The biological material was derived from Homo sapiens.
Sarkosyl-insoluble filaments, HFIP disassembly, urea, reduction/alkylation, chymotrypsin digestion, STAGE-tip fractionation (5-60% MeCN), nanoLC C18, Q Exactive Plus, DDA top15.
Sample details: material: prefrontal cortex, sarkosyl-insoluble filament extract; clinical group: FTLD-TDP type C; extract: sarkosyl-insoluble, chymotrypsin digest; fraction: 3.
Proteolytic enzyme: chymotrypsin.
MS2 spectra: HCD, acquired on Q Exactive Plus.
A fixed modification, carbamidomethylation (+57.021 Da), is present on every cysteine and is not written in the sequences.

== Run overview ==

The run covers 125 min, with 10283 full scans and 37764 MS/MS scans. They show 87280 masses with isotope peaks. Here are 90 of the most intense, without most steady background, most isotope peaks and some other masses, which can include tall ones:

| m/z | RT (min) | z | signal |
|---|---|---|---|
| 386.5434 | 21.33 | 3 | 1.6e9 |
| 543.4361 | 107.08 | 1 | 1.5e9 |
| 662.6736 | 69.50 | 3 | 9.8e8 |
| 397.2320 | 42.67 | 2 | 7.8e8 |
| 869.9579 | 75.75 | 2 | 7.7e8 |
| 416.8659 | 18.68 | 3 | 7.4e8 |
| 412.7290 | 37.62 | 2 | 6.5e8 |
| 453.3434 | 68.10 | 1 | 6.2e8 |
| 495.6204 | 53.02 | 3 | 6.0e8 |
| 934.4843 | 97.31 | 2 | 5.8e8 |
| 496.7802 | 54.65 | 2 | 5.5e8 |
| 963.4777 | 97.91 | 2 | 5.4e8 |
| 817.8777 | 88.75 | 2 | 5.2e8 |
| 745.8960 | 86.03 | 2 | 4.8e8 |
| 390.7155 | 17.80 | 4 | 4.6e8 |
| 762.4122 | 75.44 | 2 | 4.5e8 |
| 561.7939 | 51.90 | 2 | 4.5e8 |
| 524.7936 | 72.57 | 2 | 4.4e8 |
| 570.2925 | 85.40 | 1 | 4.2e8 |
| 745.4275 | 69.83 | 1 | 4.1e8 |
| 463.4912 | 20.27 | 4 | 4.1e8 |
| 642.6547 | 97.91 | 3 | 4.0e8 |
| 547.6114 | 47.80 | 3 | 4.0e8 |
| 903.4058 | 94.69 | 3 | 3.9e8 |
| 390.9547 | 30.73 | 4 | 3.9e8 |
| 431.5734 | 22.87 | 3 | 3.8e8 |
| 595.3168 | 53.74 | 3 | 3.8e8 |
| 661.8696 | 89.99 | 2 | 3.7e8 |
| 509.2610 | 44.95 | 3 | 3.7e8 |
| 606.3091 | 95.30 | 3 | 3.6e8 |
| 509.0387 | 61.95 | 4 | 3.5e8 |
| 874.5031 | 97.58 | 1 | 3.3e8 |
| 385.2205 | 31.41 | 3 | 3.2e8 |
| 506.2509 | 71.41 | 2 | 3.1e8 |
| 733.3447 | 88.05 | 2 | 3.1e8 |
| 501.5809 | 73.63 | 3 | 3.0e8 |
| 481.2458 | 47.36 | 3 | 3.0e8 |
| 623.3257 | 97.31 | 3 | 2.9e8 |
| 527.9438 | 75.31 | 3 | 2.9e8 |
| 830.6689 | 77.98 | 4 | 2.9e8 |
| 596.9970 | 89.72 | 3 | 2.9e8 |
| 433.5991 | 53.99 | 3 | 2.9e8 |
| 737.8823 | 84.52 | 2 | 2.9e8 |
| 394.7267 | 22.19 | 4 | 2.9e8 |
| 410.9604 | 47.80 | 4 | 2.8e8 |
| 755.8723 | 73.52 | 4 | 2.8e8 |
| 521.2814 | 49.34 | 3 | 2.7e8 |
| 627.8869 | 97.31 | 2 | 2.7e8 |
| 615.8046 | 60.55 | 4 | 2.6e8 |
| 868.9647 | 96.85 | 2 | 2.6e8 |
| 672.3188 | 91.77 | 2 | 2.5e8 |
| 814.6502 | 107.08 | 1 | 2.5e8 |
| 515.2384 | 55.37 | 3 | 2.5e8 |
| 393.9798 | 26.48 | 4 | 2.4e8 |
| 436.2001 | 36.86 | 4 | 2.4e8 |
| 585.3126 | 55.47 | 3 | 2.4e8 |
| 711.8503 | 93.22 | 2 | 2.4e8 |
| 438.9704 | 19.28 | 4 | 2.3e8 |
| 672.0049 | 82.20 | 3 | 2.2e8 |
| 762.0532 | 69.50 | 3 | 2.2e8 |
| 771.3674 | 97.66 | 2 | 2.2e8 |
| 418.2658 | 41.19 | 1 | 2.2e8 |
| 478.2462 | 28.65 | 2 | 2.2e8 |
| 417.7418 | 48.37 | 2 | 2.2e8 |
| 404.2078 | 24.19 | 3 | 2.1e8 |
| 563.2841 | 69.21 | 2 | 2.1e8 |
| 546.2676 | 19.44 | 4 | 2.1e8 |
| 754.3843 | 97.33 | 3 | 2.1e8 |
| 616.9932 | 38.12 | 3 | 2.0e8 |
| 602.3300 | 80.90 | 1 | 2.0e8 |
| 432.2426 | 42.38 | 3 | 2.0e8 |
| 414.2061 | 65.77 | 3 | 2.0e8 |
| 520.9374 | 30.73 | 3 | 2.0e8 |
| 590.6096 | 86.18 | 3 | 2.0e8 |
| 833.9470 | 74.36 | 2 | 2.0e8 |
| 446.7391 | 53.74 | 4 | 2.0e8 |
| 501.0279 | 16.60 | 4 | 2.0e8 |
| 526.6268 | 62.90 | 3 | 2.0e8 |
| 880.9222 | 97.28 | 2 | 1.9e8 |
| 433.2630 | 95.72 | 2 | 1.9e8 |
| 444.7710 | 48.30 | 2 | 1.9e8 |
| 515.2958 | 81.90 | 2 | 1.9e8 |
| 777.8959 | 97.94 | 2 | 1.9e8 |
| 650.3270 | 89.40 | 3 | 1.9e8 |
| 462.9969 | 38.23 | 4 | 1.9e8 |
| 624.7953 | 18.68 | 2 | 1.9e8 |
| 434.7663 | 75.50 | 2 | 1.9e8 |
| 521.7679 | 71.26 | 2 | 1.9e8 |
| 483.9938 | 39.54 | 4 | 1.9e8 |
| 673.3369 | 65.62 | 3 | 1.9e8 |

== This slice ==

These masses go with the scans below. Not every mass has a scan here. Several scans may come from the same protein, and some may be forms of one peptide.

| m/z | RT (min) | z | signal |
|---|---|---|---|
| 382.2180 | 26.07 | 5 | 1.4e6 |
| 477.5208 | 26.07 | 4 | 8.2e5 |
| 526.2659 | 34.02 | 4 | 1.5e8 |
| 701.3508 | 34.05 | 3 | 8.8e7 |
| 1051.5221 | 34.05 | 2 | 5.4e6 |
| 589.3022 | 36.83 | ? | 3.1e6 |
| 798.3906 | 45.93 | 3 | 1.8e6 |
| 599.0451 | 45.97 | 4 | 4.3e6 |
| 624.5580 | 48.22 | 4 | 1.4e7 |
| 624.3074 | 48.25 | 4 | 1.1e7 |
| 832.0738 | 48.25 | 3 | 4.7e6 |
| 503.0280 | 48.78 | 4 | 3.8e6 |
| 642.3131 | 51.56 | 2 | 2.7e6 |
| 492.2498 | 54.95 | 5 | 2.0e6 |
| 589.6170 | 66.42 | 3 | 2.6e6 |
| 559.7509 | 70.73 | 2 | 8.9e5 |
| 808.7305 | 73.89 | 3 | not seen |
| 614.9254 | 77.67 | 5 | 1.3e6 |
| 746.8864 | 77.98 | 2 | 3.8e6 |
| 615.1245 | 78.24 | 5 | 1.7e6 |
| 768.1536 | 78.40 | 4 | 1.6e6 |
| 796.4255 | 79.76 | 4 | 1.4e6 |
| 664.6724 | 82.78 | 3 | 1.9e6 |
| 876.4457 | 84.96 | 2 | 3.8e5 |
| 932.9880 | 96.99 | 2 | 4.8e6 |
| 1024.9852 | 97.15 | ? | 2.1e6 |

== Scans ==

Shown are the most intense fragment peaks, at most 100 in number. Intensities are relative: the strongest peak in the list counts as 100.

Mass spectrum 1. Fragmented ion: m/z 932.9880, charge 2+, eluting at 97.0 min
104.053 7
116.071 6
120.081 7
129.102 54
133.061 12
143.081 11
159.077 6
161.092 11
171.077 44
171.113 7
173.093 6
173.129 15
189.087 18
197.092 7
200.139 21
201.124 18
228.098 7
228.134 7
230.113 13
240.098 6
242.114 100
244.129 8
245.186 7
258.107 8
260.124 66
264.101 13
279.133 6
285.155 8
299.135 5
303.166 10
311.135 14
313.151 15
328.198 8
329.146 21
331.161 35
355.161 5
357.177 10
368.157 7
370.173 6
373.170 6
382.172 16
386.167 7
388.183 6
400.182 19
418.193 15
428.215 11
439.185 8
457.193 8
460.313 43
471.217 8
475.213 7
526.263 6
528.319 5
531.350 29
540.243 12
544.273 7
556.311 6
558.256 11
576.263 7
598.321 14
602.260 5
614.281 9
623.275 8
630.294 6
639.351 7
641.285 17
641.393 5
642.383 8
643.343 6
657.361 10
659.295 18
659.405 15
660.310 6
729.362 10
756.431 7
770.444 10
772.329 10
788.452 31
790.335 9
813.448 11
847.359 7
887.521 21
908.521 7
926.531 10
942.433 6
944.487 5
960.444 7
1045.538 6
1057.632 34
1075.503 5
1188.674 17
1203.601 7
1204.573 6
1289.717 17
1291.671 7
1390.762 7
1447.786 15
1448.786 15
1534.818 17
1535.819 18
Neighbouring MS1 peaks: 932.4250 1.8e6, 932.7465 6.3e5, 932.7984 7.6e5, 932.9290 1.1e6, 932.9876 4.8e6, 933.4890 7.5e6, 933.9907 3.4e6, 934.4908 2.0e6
Annotation:
245.186: y2
460.313: y4
531.350: y5
659.405: y6
788.452: y7
887.521: y8
1057.632: y10
1188.674: y11
1289.717: y12
1390.762: y13
1447.786: y14
1534.818: y15
189.087: b2
260.124: b3
331.161: b4
418.193: b5
475.213: b6
576.263: b7
641.393: y6-H2O
642.383: y6-NH3
770.444: y7-H2O
171.077: b2-H2O
242.114: b3-H2O
313.151: b4-H2O
400.182: b5-H2O
558.256: b7-H2O
659.295: b8-H2O
790.335: b9-H2O
847.359: b10-H2O
960.444: b11-H2O
161.092: a2
303.166: a4
143.081: int. AA
159.077: int. AS
171.113: int. GL
173.093: int. TA
173.129: int. SL-CO
200.139: int. AK
201.124: int. SL
230.113: int. AAS
240.098: int. EQ-H2O
244.129: int. TAA
258.107: int. EQ
311.135: int. EQA-H2O
328.198: int. QAK
329.146: int. EQA
357.177: int. VEQ
428.215: int. VEQA
104.053: imm M
1448.786: y14 13C
1535.819: y15 13C
Putative IDs:
1. STAASGTTMGLVEQAKSLL, probability 99%

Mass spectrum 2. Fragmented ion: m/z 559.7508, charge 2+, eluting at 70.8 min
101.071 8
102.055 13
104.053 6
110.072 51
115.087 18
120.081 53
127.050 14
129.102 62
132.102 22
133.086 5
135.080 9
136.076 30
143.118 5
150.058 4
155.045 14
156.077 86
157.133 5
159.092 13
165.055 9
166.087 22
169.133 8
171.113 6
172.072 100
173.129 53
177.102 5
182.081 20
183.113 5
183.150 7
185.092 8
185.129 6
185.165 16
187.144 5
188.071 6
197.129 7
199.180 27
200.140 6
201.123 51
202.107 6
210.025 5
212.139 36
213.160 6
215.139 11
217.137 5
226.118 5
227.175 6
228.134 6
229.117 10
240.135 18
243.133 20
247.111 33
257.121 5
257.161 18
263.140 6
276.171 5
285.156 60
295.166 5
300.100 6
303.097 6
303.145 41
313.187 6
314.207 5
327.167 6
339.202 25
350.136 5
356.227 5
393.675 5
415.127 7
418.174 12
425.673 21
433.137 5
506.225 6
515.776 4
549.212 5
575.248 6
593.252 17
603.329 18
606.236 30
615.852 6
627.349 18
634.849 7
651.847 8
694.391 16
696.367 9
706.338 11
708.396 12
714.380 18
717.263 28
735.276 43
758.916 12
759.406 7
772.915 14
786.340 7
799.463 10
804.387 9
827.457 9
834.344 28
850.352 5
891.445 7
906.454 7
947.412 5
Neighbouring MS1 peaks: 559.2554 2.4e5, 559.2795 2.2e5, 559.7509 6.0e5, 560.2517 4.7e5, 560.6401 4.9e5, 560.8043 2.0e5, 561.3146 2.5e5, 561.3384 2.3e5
Annotation:
156.077: y1
303.145: y2
418.174: y3
549.212: y4
606.236: y5
735.276: y6
834.344: y7
172.072: b2
285.156: b3
717.263: y6-H2O
155.045: b2-NH3
257.161: a3
433.137: int. EGMD
102.055: imm E
104.053: imm M
110.072: imm H
120.081: imm F
Putative IDs:
1. GNLVEGMDFH, probability 99%

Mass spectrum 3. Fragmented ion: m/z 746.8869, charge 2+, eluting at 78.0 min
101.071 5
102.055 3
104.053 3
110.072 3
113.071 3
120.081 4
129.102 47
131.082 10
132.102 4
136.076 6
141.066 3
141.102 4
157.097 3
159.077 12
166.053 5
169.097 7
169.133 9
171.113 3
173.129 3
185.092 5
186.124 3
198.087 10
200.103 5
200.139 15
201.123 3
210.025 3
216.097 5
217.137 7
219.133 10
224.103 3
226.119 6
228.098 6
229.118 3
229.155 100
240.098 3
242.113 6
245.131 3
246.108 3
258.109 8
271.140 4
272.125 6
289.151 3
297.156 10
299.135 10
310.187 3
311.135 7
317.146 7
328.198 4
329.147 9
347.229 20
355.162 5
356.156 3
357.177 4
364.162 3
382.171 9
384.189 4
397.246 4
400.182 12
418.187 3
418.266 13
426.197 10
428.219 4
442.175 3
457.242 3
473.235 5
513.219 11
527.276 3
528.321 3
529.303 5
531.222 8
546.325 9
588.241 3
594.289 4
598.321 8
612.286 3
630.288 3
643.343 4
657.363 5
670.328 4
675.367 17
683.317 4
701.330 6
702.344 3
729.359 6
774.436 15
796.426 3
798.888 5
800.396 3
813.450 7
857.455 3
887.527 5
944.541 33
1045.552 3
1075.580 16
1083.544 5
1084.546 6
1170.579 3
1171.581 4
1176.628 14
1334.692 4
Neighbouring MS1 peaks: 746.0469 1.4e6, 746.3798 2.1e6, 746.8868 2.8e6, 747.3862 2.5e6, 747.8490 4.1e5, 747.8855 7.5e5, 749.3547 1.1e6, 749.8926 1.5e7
Annotation:
132.102: y1
219.133: y2
347.229: y3
418.266: y4
546.325: y5
675.367: y6
774.436: y7
887.527: y8
944.541: y9
1075.580: y10
1176.628: y11
1334.692: y13
159.077: b2
216.097: b3
317.146: b4
201.123: y2-H2O
529.303: y5-NH3
141.066: b2-H2O
198.087: b3-H2O
299.135: b4-H2O
400.182: b5-H2O
531.222: b6-H2O
588.241: b7-H2O
701.330: b8-H2O
800.396: b9-H2O
131.082: a2
289.151: a4
228.098: int. SGT-H2O
246.108: int. SGT
311.135: int. EQA-H2O
328.198: int. QAK
329.147: int. EQA
357.177: int. VEQ
457.242: int. EQAK
101.071: imm Q
102.055: imm E
104.053: imm M
Putative IDs:
1. ASGTTMGLVEQAKSL, probability 99%

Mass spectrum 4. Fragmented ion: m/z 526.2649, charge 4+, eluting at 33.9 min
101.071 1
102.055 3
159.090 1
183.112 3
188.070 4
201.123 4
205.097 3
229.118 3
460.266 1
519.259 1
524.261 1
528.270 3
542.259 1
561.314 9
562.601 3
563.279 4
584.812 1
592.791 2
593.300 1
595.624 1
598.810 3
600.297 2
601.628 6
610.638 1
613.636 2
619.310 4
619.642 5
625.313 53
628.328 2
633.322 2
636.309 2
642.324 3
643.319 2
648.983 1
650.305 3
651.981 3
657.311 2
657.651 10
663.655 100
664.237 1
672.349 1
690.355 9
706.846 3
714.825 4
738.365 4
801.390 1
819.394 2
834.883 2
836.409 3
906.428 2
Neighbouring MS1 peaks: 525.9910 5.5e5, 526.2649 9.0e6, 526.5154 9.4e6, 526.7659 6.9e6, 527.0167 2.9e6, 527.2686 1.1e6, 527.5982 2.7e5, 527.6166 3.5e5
Annotation:
205.097: y1
460.266: y3
561.314: y4
690.355: y5
819.394: y6
906.428: y7
738.365: y12^2+
625.313: y16^3+
663.655: y17^3+
229.118: b2
598.810: b11^2+
642.324: b12^2+
706.846: b13^2+
600.297: b16^3+
633.322: b17^3+
672.349: y5-H2O
801.390: y6-H2O
836.409: y14-NH3^2+
201.123: a2
101.071: imm Q
102.055: imm E
159.090: imm W
Putative IDs:
1. IDGQGRPRTSQSEETRVW, probability 99%

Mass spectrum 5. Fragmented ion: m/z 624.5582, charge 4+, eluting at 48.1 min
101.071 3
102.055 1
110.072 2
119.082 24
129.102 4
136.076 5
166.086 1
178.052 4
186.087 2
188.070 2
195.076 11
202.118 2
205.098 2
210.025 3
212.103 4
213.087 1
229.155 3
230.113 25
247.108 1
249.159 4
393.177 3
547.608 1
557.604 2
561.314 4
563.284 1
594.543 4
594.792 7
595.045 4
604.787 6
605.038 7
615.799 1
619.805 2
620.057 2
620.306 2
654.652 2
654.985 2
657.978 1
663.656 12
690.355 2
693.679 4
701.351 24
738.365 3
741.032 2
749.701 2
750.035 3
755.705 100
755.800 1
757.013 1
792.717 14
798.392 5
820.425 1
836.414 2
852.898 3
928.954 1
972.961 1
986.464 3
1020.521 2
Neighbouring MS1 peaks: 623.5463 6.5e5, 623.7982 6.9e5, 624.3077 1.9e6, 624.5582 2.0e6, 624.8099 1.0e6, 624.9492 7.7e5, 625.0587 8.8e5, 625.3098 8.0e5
Annotation:
205.098: y1
561.314: y4
690.355: y5
738.365: y12^2+
663.656: y17^3+
701.351: y18^3+
755.705: y19^3+
798.392: y20^3+
230.113: b2
393.177: b3
836.414: y14-NH3^2+
928.954: y16-NH3^2+
986.464: y17-NH3^2+
212.103: b2-H2O
213.087: b2-NH3
202.118: a2
619.805: prec-H2O^4+
186.087: int. GQ
101.071: imm Q
102.055: imm E
136.076: imm Y
620.057: prec-H2O^4+ 13C
620.306: prec-H2O^4+ 13C2
Putative IDs:
1. TQYIDGQGRPRTSQSEETRVW isolated at M+1, probability 90%

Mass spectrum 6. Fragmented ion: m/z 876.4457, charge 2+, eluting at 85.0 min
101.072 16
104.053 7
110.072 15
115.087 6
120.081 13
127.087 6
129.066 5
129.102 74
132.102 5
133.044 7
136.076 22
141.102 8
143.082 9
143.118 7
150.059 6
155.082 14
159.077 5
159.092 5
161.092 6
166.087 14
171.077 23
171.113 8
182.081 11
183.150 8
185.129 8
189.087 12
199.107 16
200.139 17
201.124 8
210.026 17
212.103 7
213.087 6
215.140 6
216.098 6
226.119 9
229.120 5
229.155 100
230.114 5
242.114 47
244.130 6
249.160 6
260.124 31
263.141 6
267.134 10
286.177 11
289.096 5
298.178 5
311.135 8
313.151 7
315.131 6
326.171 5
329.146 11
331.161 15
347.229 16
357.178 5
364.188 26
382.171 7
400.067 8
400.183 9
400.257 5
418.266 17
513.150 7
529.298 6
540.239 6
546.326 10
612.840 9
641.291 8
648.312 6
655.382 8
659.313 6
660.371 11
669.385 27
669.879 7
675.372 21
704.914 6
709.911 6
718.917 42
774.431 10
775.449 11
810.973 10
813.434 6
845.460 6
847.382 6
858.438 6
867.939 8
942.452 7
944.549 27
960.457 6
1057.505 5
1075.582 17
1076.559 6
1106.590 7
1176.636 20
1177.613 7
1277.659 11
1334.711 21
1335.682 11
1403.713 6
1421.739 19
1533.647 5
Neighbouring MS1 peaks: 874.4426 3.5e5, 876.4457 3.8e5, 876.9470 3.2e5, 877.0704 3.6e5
Against scan 1, this peptide measures about 113.08 Da lighter. Recurring here: scan 1's b2, b3 and b4. Shifted by that mass: scan 1's y2 to 132.102 (y1 here), y4 to 347.229 (y3 here), y5 to 418.266 (y4 here), y6 to 546.326 (y5 here), y7 to 675.372 (y6 here).
Annotation:
132.102: y1
347.229: y3
418.266: y4
546.326: y5
675.372: y6
774.431: y7
944.549: y9
1075.582: y10
1176.636: y11
1334.711: y13
1421.739: y14
189.087: b2
260.124: b3
331.161: b4
201.124: y2-H2O
400.257: y4-H2O
529.298: y5-NH3
1403.713: y14-H2O
171.077: b2-H2O
242.114: b3-H2O
313.151: b4-H2O
400.183: b5-H2O
161.092: a2
867.939: prec-NH3^2+
212.103: int. AAS-H2O
216.098: int. ASG
226.119: int. TAA-H2O
230.114: int. AAS
244.130: int. TAA
311.135: int. EQA-H2O
329.146: int. EQA
357.178: int. VEQ
101.072: imm Q
104.053: imm M
Putative IDs:
1. STAASGTTMGLVEQAKSL, probability 99%

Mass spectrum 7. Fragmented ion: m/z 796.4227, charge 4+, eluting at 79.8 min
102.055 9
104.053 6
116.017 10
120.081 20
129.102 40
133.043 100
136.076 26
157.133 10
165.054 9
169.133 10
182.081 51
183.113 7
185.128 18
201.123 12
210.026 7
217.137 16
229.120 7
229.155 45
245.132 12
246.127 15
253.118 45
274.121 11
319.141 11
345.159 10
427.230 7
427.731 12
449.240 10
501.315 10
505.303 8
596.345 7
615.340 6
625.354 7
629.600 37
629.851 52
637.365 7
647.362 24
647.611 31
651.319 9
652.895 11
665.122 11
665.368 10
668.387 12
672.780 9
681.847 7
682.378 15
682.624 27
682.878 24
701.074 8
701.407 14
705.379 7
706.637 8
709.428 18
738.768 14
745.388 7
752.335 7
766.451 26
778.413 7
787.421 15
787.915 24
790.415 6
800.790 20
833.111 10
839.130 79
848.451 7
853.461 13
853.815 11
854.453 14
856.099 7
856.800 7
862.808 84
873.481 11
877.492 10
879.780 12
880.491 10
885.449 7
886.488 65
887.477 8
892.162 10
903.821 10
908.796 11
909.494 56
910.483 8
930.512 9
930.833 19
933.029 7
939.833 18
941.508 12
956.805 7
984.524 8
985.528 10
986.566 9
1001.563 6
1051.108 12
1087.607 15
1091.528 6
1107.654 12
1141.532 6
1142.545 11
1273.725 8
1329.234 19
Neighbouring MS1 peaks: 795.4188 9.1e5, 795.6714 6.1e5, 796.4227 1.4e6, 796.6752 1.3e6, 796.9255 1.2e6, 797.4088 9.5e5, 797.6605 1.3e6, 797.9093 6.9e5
Annotation:
182.081: y1
253.118: y2
185.128: b2
596.345: b11^2+
652.895: b12^2+
709.428: b13^2+
766.451: b14^2+
1001.563: b18^2+
1051.108: b19^2+
701.074: b19^3+
1107.654: b20^2+
738.768: b20^3+
800.790: b22^3+
839.130: b23^3+
862.808: b24^3+
1329.234: b25^2+
886.488: b25^3+
939.833: b26^3+
157.133: a2
345.159: int. ACI
427.230: int. NSKP
102.055: imm E
133.043: imm C(cam)
136.076: imm Y
701.407: b19^3+ 13C
Putative IDs:
1. LAKNSKPIHTTILNPHVHVIGEDAACIAY, probability 99%

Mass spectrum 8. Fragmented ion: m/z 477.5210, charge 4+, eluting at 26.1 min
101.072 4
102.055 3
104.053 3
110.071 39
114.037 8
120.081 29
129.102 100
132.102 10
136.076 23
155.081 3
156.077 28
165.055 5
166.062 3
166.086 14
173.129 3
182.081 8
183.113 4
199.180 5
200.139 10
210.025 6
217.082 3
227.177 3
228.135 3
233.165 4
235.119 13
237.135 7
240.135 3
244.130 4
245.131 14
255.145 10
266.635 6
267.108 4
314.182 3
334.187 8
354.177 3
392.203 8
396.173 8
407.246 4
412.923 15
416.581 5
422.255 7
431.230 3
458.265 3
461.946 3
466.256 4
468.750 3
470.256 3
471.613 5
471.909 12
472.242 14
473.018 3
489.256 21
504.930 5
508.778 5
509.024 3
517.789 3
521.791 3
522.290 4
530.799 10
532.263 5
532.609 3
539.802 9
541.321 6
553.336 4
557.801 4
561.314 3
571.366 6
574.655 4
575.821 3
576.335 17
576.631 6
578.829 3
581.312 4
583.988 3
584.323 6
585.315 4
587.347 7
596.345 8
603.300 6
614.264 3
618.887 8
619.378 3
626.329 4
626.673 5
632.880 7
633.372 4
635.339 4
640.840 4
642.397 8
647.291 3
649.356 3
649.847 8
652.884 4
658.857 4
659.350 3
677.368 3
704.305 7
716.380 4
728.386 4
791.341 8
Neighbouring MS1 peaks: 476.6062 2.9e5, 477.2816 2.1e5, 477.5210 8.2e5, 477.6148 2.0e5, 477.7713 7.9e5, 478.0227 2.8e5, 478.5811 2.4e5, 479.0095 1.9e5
Annotation:
156.077: y1
255.145: y2
392.203: y3
489.256: y4
245.131: y4^2+
603.300: y5
716.380: y6
200.139: b2
314.182: b3
539.802: b10^2+
596.345: b11^2+
652.884: b12^2+
237.135: y2-H2O
183.113: b2-NH3
530.799: b10-H2O^2+
473.018: prec-H2O^4+
334.187: int. PHV
110.071: imm H
Putative IDs:
1. AKNSKPIHTTILNPHVH, probability 99%

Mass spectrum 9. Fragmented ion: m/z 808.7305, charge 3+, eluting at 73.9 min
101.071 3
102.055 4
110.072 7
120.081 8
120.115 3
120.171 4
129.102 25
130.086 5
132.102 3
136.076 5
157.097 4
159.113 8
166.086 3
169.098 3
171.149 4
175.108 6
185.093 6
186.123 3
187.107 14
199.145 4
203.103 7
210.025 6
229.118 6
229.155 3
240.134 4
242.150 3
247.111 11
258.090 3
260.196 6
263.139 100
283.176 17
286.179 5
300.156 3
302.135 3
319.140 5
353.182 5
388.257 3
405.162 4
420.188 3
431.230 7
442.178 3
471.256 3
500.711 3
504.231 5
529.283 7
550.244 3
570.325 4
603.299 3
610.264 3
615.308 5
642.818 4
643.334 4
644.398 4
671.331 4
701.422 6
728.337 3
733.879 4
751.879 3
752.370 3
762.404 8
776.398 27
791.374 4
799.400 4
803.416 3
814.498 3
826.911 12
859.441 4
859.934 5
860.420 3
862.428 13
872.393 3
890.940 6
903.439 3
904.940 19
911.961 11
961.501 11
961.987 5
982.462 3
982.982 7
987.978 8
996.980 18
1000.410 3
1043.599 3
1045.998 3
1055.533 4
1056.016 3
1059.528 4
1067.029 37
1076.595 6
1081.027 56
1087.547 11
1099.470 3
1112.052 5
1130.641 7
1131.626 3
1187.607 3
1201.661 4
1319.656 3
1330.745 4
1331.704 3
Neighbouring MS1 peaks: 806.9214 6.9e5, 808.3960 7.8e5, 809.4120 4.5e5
Annotation:
166.086: y1
263.139: y2
431.230: y4
615.308: y6
872.393: y8
642.818: b13^2+
671.331: b14^2+
776.398: b16^2+
904.940: b18^2+
996.980: b20^2+
1081.027: b22^2+
987.978: b20-H2O^2+
157.097: int. PS-CO
159.113: int. SV-CO
169.098: int. AP
185.093: int. PS
187.107: int. SV
258.090: int. PC
353.182: int. PSPA
442.178: int. PCPS
610.264: int. PCPSPA
102.055: imm E
120.081: imm F
Putative IDs:
1. SSVRRGSGAPEAEGPLPCPSPAPF isolated at M+1, probability 90%

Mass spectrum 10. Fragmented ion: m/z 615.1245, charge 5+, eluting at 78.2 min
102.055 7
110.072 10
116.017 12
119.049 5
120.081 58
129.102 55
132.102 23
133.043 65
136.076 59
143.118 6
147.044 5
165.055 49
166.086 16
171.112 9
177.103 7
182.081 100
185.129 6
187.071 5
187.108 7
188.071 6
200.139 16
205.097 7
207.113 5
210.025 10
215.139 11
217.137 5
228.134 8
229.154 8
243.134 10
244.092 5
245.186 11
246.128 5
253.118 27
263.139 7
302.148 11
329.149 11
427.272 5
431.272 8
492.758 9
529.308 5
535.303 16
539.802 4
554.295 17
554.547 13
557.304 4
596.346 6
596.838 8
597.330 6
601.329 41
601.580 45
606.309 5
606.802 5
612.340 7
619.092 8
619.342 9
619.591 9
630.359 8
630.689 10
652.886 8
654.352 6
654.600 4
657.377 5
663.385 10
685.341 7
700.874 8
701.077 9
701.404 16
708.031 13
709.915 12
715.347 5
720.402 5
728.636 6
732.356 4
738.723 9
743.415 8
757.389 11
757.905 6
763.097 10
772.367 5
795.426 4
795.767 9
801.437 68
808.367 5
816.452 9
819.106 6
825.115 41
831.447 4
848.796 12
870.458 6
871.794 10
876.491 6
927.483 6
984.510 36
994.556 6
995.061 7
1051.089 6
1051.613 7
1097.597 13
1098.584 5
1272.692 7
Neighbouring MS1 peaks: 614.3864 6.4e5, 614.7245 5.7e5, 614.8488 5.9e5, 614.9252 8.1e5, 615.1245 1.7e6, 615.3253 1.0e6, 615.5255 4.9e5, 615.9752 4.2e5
Annotation:
182.081: y1
253.118: y2
200.139: b2
529.308: b5
876.491: b8
539.802: b10^2+
596.346: b11^2+
652.886: b12^2+
709.915: b13^2+
630.359: b17^3+
994.556: b18^2+
663.385: b18^3+
1051.089: b19^2+
701.077: b19^3+
763.097: b21^3+
801.437: b22^3+
825.115: b23^3+
1272.692: b24^2+
848.796: b24^3+
701.404: b13-NH3^2+
102.055: imm E
110.072: imm H
133.043: imm C(cam)
136.076: imm Y
630.689: b17^3+ 13C
995.061: b18^2+ 13C
Putative IDs:
1. AKNSKPIHTTILNPHVHVIGEDAACIAY isolated at M+2, probability 98%

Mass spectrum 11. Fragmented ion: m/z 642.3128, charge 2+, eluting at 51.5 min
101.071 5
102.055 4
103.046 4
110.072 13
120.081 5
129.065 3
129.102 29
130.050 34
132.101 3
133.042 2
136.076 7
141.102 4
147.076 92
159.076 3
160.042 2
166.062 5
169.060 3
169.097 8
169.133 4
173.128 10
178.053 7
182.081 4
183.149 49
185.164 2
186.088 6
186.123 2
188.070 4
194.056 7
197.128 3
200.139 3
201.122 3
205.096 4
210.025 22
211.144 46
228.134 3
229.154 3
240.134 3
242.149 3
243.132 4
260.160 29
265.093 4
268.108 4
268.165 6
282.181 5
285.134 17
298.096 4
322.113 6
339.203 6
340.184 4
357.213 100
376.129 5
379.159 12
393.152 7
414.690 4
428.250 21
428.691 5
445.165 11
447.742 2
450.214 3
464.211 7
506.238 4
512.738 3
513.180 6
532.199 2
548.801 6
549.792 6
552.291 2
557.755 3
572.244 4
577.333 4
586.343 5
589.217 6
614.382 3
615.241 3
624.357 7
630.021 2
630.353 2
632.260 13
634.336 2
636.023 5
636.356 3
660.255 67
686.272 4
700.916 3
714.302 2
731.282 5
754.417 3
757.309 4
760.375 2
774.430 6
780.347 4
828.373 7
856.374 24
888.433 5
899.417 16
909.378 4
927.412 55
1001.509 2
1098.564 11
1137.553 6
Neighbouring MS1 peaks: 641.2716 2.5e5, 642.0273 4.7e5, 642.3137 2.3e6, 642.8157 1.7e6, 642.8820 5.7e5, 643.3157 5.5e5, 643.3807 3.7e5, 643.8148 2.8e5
Annotation:
147.076: y1
260.160: y2
357.213: y3
428.250: y4
285.134: b2
445.165: b3
532.199: b4
589.217: b5
660.255: b6
757.309: b7
379.159: b7^2+
856.374: b8
428.691: b8^2+
927.412: b9
464.211: b9^2+
512.738: b10^2+
1137.553: b11
129.065: y1-H2O
130.050: y1-NH3
242.149: y2-H2O
243.132: y2-NH3
339.203: y3-H2O
340.184: y3-NH3
632.260: a6
899.417: a9
141.102: int. AP-CO
169.097: int. AP
169.133: int. PV-CO
183.149: int. PL-CO
197.128: int. PV
211.144: int. PL
268.165: int. APV
282.181: int. APL
298.096: int. HC
376.129: int. CSGA
101.071: imm Q
110.072: imm H
120.081: imm F
133.042: imm C(cam)
Putative IDs:
1. FHCSGAPVAPLQ, probability 99%

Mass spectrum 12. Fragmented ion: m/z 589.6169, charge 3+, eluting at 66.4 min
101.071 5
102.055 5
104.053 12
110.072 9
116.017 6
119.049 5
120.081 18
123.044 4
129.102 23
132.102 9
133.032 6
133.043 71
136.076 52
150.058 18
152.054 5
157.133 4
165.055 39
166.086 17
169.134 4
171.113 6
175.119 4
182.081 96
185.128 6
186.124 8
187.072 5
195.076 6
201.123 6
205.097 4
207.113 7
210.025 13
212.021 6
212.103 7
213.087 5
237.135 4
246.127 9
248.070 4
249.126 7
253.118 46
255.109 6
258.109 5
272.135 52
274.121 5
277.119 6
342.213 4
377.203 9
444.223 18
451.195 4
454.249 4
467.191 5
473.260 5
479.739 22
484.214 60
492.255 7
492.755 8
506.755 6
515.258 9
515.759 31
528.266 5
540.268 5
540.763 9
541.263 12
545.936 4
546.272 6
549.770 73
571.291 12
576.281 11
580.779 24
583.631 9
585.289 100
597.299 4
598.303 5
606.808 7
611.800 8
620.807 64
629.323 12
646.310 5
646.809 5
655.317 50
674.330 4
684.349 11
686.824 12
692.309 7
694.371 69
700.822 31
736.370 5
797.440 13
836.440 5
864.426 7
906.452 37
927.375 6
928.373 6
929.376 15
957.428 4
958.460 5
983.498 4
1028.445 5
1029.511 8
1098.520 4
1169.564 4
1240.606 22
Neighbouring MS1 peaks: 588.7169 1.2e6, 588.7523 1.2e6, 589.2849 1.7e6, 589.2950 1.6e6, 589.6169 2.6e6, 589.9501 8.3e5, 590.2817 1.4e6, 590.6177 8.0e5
Annotation:
182.081: y1
253.118: y2
212.103: b2
585.289: b5
797.440: b7
983.498: b9
492.255: b9^2+
549.770: b10^2+
1169.564: b11
1240.606: b12
620.807: b12^2+
700.822: b13^2+
195.076: b2-NH3
540.763: b10-H2O^2+
576.281: b11-H2O^2+
611.800: b12-H2O^2+
692.309: b13-NH3^2+
258.109: int. DAA
473.260: int. HVHV
102.055: imm E
110.072: imm H
133.043: imm C(cam)
136.076: imm Y
492.755: b9^2+ 13C
541.263: b10-H2O^2+ 13C
Putative IDs:
1. NPHVHVIGEDAACIAY isolated at M+1, probability 99%

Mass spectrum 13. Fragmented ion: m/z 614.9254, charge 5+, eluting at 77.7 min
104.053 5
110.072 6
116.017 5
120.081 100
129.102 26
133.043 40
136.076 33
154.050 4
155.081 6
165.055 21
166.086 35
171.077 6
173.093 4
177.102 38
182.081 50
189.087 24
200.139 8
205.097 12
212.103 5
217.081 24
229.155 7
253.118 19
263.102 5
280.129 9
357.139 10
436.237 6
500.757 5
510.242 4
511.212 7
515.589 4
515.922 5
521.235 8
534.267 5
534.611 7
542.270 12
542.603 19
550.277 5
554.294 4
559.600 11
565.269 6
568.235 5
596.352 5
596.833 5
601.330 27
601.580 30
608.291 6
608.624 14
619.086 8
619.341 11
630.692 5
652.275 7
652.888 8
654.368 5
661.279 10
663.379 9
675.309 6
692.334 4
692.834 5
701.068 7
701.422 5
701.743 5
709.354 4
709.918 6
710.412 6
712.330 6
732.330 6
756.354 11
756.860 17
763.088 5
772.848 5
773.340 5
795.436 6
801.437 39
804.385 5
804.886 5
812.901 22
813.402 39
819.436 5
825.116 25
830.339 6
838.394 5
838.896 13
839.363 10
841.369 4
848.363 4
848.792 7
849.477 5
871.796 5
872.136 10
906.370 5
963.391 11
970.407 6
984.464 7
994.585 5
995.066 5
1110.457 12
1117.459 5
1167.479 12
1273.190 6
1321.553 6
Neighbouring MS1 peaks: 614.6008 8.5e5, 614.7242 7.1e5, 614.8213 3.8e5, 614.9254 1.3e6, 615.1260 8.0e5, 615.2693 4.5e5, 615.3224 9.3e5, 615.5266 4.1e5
Annotation:
182.081: y1
253.118: y2
200.139: b2
596.352: b11^2+
652.888: b12^2+
663.379: b18^3+
701.068: b19^3+
763.088: b21^3+
801.437: b22^3+
825.116: b23^3+
848.792: b24^3+
110.072: imm H
133.043: imm C(cam)
136.076: imm Y
Putative IDs:
1. AKNSKPIHTTILNPHVHVIGEDAACIAY isolated at M+1, probability 90%

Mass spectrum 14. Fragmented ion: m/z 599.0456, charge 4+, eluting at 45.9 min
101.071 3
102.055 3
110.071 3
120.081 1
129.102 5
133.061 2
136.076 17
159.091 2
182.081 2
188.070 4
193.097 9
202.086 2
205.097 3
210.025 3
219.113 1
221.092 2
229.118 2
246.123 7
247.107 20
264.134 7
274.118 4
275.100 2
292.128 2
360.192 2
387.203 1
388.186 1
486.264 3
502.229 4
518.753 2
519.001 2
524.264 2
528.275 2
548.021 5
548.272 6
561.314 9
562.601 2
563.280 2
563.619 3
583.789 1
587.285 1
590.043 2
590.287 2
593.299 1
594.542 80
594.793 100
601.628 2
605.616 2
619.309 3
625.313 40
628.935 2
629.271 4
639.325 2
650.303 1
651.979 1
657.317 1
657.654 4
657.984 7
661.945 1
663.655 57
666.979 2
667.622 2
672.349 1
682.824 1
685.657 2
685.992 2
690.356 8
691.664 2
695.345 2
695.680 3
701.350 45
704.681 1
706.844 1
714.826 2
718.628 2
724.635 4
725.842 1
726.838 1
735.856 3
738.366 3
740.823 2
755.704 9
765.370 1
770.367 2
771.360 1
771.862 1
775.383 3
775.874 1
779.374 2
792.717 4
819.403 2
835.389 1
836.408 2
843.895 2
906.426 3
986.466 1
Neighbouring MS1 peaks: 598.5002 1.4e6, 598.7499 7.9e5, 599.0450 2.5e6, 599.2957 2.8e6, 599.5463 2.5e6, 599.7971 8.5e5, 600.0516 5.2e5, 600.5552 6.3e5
Compared with scan 4, the neutral mass is about 291.12 Da heavier. Recurring here: scan 4's y1, y4, y5, y6, y7, y12^2+, y16^3+ and y17^3+.
Annotation:
205.097: y1
561.314: y4
690.356: y5
819.403: y6
906.426: y7
738.366: y12^2+
563.619: y14^3+
625.313: y16^3+
663.655: y17^3+
701.350: y18^3+
755.704: y19^3+
292.128: b2
672.349: y5-H2O
836.408: y14-NH3^2+
986.466: y17-NH3^2+
274.118: b2-H2O
275.100: b2-NH3
387.203: b3-H2O
388.186: b3-NH3
502.229: b4-H2O
735.856: b13-NH3^2+
779.374: b14-NH3^2+
843.895: b15-NH3^2+
101.071: a1
264.134: a2
594.542: prec-H2O^4+
594.793: prec-NH3^4+
229.118: int. ID
486.264: int. ETRV
102.055: imm E
136.076: imm Y
159.091: imm W
Putative IDs:
1. QYIDGQGRPRTSQSEETRVW, probability 99%

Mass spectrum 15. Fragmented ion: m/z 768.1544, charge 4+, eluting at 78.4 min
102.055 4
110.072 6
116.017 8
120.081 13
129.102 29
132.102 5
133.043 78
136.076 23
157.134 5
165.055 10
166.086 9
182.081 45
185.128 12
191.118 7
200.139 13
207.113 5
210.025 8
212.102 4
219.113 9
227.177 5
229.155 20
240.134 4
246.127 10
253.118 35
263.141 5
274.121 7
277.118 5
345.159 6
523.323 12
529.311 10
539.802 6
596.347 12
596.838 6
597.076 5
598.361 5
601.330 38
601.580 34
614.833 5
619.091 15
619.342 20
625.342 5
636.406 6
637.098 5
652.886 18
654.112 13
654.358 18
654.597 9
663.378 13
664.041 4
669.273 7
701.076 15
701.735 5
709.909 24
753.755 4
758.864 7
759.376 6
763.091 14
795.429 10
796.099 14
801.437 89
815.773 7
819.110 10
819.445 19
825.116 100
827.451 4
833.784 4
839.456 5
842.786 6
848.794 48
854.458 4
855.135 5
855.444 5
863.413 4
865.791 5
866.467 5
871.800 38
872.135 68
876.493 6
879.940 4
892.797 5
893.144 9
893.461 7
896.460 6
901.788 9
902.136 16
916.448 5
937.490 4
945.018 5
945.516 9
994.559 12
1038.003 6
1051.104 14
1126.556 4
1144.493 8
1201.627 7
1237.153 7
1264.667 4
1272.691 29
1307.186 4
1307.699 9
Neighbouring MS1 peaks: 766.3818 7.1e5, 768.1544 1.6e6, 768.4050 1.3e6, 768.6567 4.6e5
Relative to scan 7, the neutral mass is about 113.07 Da lighter. Recurring here: that scan's y1 and y2. Moved by the same mass, divided by the ion's charge: scan 7's b11^2+ to 539.802 (b10^2+ here), b12^2+ to 596.347 (b11^2+ here), b13^2+ to 652.886 (b12^2+ here), b14^2+ to 709.909 (b13^2+ here), b18^2+ to 945.018 (b17^2+ here).
Annotation:
182.081: y1
253.118: y2
200.139: b2
529.311: b5
876.493: b8
539.802: b10^2+
596.347: b11^2+
652.886: b12^2+
709.909: b13^2+
945.018: b17^2+
994.559: b18^2+
663.378: b18^3+
1051.104: b19^2+
701.076: b19^3+
763.091: b21^3+
801.437: b22^3+
1237.153: b23^2+
825.116: b23^3+
1272.691: b24^2+
848.794: b24^3+
902.136: b25^3+
157.134: int. IA-CO
185.128: int. IA
212.102: int. NP
227.177: int. IL
246.127: int. CI-CO
274.121: int. CI
345.159: int. ACI
102.055: imm E
110.072: imm H
133.043: imm C(cam)
136.076: imm Y
945.516: b17^2+ 13C
Putative IDs:
1. AKNSKPIHTTILNPHVHVIGEDAACIAY, probability 99%

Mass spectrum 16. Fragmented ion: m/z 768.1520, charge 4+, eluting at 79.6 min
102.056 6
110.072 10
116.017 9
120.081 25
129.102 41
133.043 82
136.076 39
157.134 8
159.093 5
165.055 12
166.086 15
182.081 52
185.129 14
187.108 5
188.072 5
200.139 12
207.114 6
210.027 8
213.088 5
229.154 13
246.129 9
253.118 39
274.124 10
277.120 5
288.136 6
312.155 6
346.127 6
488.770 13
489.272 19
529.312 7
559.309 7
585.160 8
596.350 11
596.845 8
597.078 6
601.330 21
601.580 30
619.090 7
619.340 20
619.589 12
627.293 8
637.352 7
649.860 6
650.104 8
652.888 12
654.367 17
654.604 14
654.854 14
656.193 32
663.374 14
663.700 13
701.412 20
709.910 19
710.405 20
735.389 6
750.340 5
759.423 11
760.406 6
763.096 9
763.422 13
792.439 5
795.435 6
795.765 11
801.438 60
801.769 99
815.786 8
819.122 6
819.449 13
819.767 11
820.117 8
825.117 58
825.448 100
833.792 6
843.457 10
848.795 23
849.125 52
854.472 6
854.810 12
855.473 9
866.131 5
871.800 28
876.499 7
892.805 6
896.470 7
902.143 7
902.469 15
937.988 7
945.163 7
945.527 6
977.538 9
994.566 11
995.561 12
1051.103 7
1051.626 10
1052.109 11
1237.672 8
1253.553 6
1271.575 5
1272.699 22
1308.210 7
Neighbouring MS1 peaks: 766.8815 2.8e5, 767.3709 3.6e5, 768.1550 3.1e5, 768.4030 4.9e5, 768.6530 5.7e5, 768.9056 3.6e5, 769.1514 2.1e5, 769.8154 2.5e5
Same precursor as scan 15. Shared peaks include scan 15's b21^3+, b22^3+, b23^3+, b24^2+, b24^3+, b25^3+, y1 and y2.
Annotation:
182.081: y1
253.118: y2
200.139: b2
529.312: b5
876.499: b8
977.538: b9
489.272: b9^2+
596.350: b11^2+
652.888: b12^2+
709.910: b13^2+
994.566: b18^2+
663.374: b18^3+
1051.103: b19^2+
763.096: b21^3+
801.438: b22^3+
825.117: b23^3+
1272.699: b24^2+
848.795: b24^3+
902.143: b25^3+
102.056: imm E
110.072: imm H
133.043: imm C(cam)
136.076: imm Y
710.405: b13^2+ 13C
801.769: b22^3+ 13C
825.448: b23^3+ 13C
849.125: b24^3+ 13C
902.469: b25^3+ 13C
Putative IDs:
1. AKNSKPIHTTILNPHVHVIGEDAACIAY, probability 98%

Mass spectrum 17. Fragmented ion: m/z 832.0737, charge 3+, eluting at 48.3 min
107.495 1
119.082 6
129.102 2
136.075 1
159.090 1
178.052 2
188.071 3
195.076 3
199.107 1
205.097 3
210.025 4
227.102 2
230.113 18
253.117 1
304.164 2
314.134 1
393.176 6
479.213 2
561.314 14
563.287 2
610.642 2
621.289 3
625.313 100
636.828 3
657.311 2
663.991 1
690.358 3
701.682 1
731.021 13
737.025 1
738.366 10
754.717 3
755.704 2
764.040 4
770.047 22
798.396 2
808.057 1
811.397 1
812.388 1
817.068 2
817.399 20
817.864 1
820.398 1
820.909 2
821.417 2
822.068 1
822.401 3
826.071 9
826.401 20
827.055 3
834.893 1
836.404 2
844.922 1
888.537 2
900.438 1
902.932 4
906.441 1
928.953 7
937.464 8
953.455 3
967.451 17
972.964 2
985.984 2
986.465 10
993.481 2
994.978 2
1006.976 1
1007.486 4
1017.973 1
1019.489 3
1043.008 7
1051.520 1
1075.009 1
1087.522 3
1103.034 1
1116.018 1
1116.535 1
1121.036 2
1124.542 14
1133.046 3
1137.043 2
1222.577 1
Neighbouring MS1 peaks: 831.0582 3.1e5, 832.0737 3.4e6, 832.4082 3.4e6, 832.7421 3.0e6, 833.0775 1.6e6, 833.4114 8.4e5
Compared with scan 14, this peptide measures about 101.05 Da heavier. Recurring here: scan 14's y1, y4, y5, y7, y12^2+ and y19^3+. Moved by the same mass: that scan's b2 to 393.176 (b3 here).
Annotation:
205.097: y1
304.164: y2
561.314: y4
690.358: y5
906.441: y7
1222.577: y10
738.366: y12^2+
844.922: y14^2+
937.464: y16^2+
994.978: y17^2+
1051.520: y18^2+
1133.046: y19^2+
755.704: y19^3+
798.396: y20^3+
230.113: b2
393.176: b3
621.289: b5
1019.489: b9
1116.535: b10
636.828: b11^2+
902.932: b16^2+
967.451: b17^2+
1017.973: b18^2+
836.404: y14-NH3^2+
900.438: y15-NH3^2+
928.953: y16-NH3^2+
985.984: y17-H2O^2+
986.465: y17-NH3^2+
1043.008: y18-NH3^2+
1124.542: y19-NH3^2+
1087.522: b19-NH3^2+
1137.043: b20-NH3^2+
826.071: prec-H2O^3+
826.401: prec-NH3^3+
136.075: imm Y
159.090: imm W
Putative IDs:
1. TQYIDGQGRPRTSQSEETRVW, probability 99%

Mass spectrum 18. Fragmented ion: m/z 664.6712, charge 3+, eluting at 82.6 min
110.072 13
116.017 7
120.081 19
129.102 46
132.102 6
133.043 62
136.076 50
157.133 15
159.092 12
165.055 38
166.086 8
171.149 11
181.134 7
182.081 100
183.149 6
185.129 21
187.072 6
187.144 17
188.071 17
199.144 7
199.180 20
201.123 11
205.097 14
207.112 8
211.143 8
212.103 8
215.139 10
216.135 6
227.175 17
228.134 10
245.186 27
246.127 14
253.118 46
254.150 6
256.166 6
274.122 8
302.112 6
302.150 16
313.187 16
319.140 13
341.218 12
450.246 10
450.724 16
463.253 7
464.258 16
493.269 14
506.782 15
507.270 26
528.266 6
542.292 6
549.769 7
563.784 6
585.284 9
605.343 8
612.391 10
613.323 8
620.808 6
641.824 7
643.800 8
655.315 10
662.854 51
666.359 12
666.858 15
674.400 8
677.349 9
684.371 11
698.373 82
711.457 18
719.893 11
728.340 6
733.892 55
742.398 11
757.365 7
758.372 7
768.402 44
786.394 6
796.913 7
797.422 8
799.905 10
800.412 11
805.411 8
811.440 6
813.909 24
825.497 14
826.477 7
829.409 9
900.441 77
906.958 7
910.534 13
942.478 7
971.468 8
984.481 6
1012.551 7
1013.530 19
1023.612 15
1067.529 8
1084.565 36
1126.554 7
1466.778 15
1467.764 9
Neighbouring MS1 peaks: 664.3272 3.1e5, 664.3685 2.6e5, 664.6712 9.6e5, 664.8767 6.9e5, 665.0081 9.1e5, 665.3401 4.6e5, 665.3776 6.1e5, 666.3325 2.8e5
Against scan 16, this peptide measures about 1077.59 Da lighter. Shared peaks include scan 16's y1 and y2. Shifted by that mass, divided by the ion's charge: that scan's b24^2+ to 733.892 (b14^2+ here).
Annotation:
182.081: y1
253.118: y2
227.175: b2
341.218: b3
674.400: b6
910.534: b8
1023.612: b9
605.343: b11^2+
662.854: b12^2+
698.373: b13^2+
1466.778: b14
733.892: b14^2+
813.909: b15^2+
199.180: a2
110.072: imm H
133.043: imm C(cam)
136.076: imm Y
Putative IDs:
1. ILNPHVHVIGEDAACIAY, probability 99%

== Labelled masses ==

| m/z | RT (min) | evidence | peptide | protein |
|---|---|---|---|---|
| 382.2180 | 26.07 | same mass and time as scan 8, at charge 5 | AKNSKPIHTTILNPHVH | CAMK2B |
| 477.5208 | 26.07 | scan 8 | AKNSKPIHTTILNPHVH | CAMK2B |
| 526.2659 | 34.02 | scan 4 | IDGQGRPRTSQSEETRVW | CAMK2B (or a close relative) |
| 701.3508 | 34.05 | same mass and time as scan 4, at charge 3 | IDGQGRPRTSQSEETRVW | CAMK2B (or a close relative) |
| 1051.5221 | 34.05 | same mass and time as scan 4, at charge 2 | IDGQGRPRTSQSEETRVW | CAMK2B (or a close relative) |
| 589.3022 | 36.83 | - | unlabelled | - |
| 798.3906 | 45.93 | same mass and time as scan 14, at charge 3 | QYIDGQGRPRTSQSEETRVW | CAMK2B (or a close relative) |
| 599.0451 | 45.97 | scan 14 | QYIDGQGRPRTSQSEETRVW | CAMK2B (or a close relative) |
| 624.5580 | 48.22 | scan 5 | TQYIDGQGRPRTSQSEETRVW isolated at M+1 | CAMK2B (or a close relative) |
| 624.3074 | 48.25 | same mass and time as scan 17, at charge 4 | TQYIDGQGRPRTSQSEETRVW | CAMK2B (or a close relative) |
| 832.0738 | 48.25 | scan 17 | TQYIDGQGRPRTSQSEETRVW | CAMK2B (or a close relative) |
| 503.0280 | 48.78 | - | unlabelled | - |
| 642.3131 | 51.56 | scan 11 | FHCSGAPVAPLQ | CAMK2B |
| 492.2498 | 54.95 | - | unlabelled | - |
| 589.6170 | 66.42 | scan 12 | NPHVHVIGEDAACIAY isolated at M+1 | CAMK2B (or a close relative) |
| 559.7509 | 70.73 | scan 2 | GNLVEGMDFH | CAMK2B (or a close relative) |
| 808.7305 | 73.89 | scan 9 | SSVRRGSGAPEAEGPLPCPSPAPF isolated at M+1 | CAMK2B |
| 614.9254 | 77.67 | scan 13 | AKNSKPIHTTILNPHVHVIGEDAACIAY isolated at M+1 | CAMK2B |
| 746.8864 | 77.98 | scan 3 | ASGTTMGLVEQAKSL | CAMK2B |
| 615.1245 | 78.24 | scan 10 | AKNSKPIHTTILNPHVHVIGEDAACIAY isolated at M+2 | CAMK2B |
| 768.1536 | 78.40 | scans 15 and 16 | AKNSKPIHTTILNPHVHVIGEDAACIAY | CAMK2B |
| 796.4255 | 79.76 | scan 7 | LAKNSKPIHTTILNPHVHVIGEDAACIAY | CAMK2B |
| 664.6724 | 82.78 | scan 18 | ILNPHVHVIGEDAACIAY | CAMK2B (or a close relative) |
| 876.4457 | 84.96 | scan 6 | STAASGTTMGLVEQAKSL | CAMK2B |
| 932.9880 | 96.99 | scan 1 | STAASGTTMGLVEQAKSLL | CAMK2B |
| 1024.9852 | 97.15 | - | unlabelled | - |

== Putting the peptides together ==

- Scans 1, 2, 3, 4, 5, 6, 7, 8, 9, 10, 11, 12, 13, 14, 15, 16, 17 and 18: 14 peptides of Calcium/calmodulin-dependent protein kinase type II subunit beta (CAMK2B, Q13554). These scans cover residues 327-345, 417-440, 574-583, 591-619, 623-643 and 655-666 of its 666 residues. 6 of the peptides could also come from a close relative.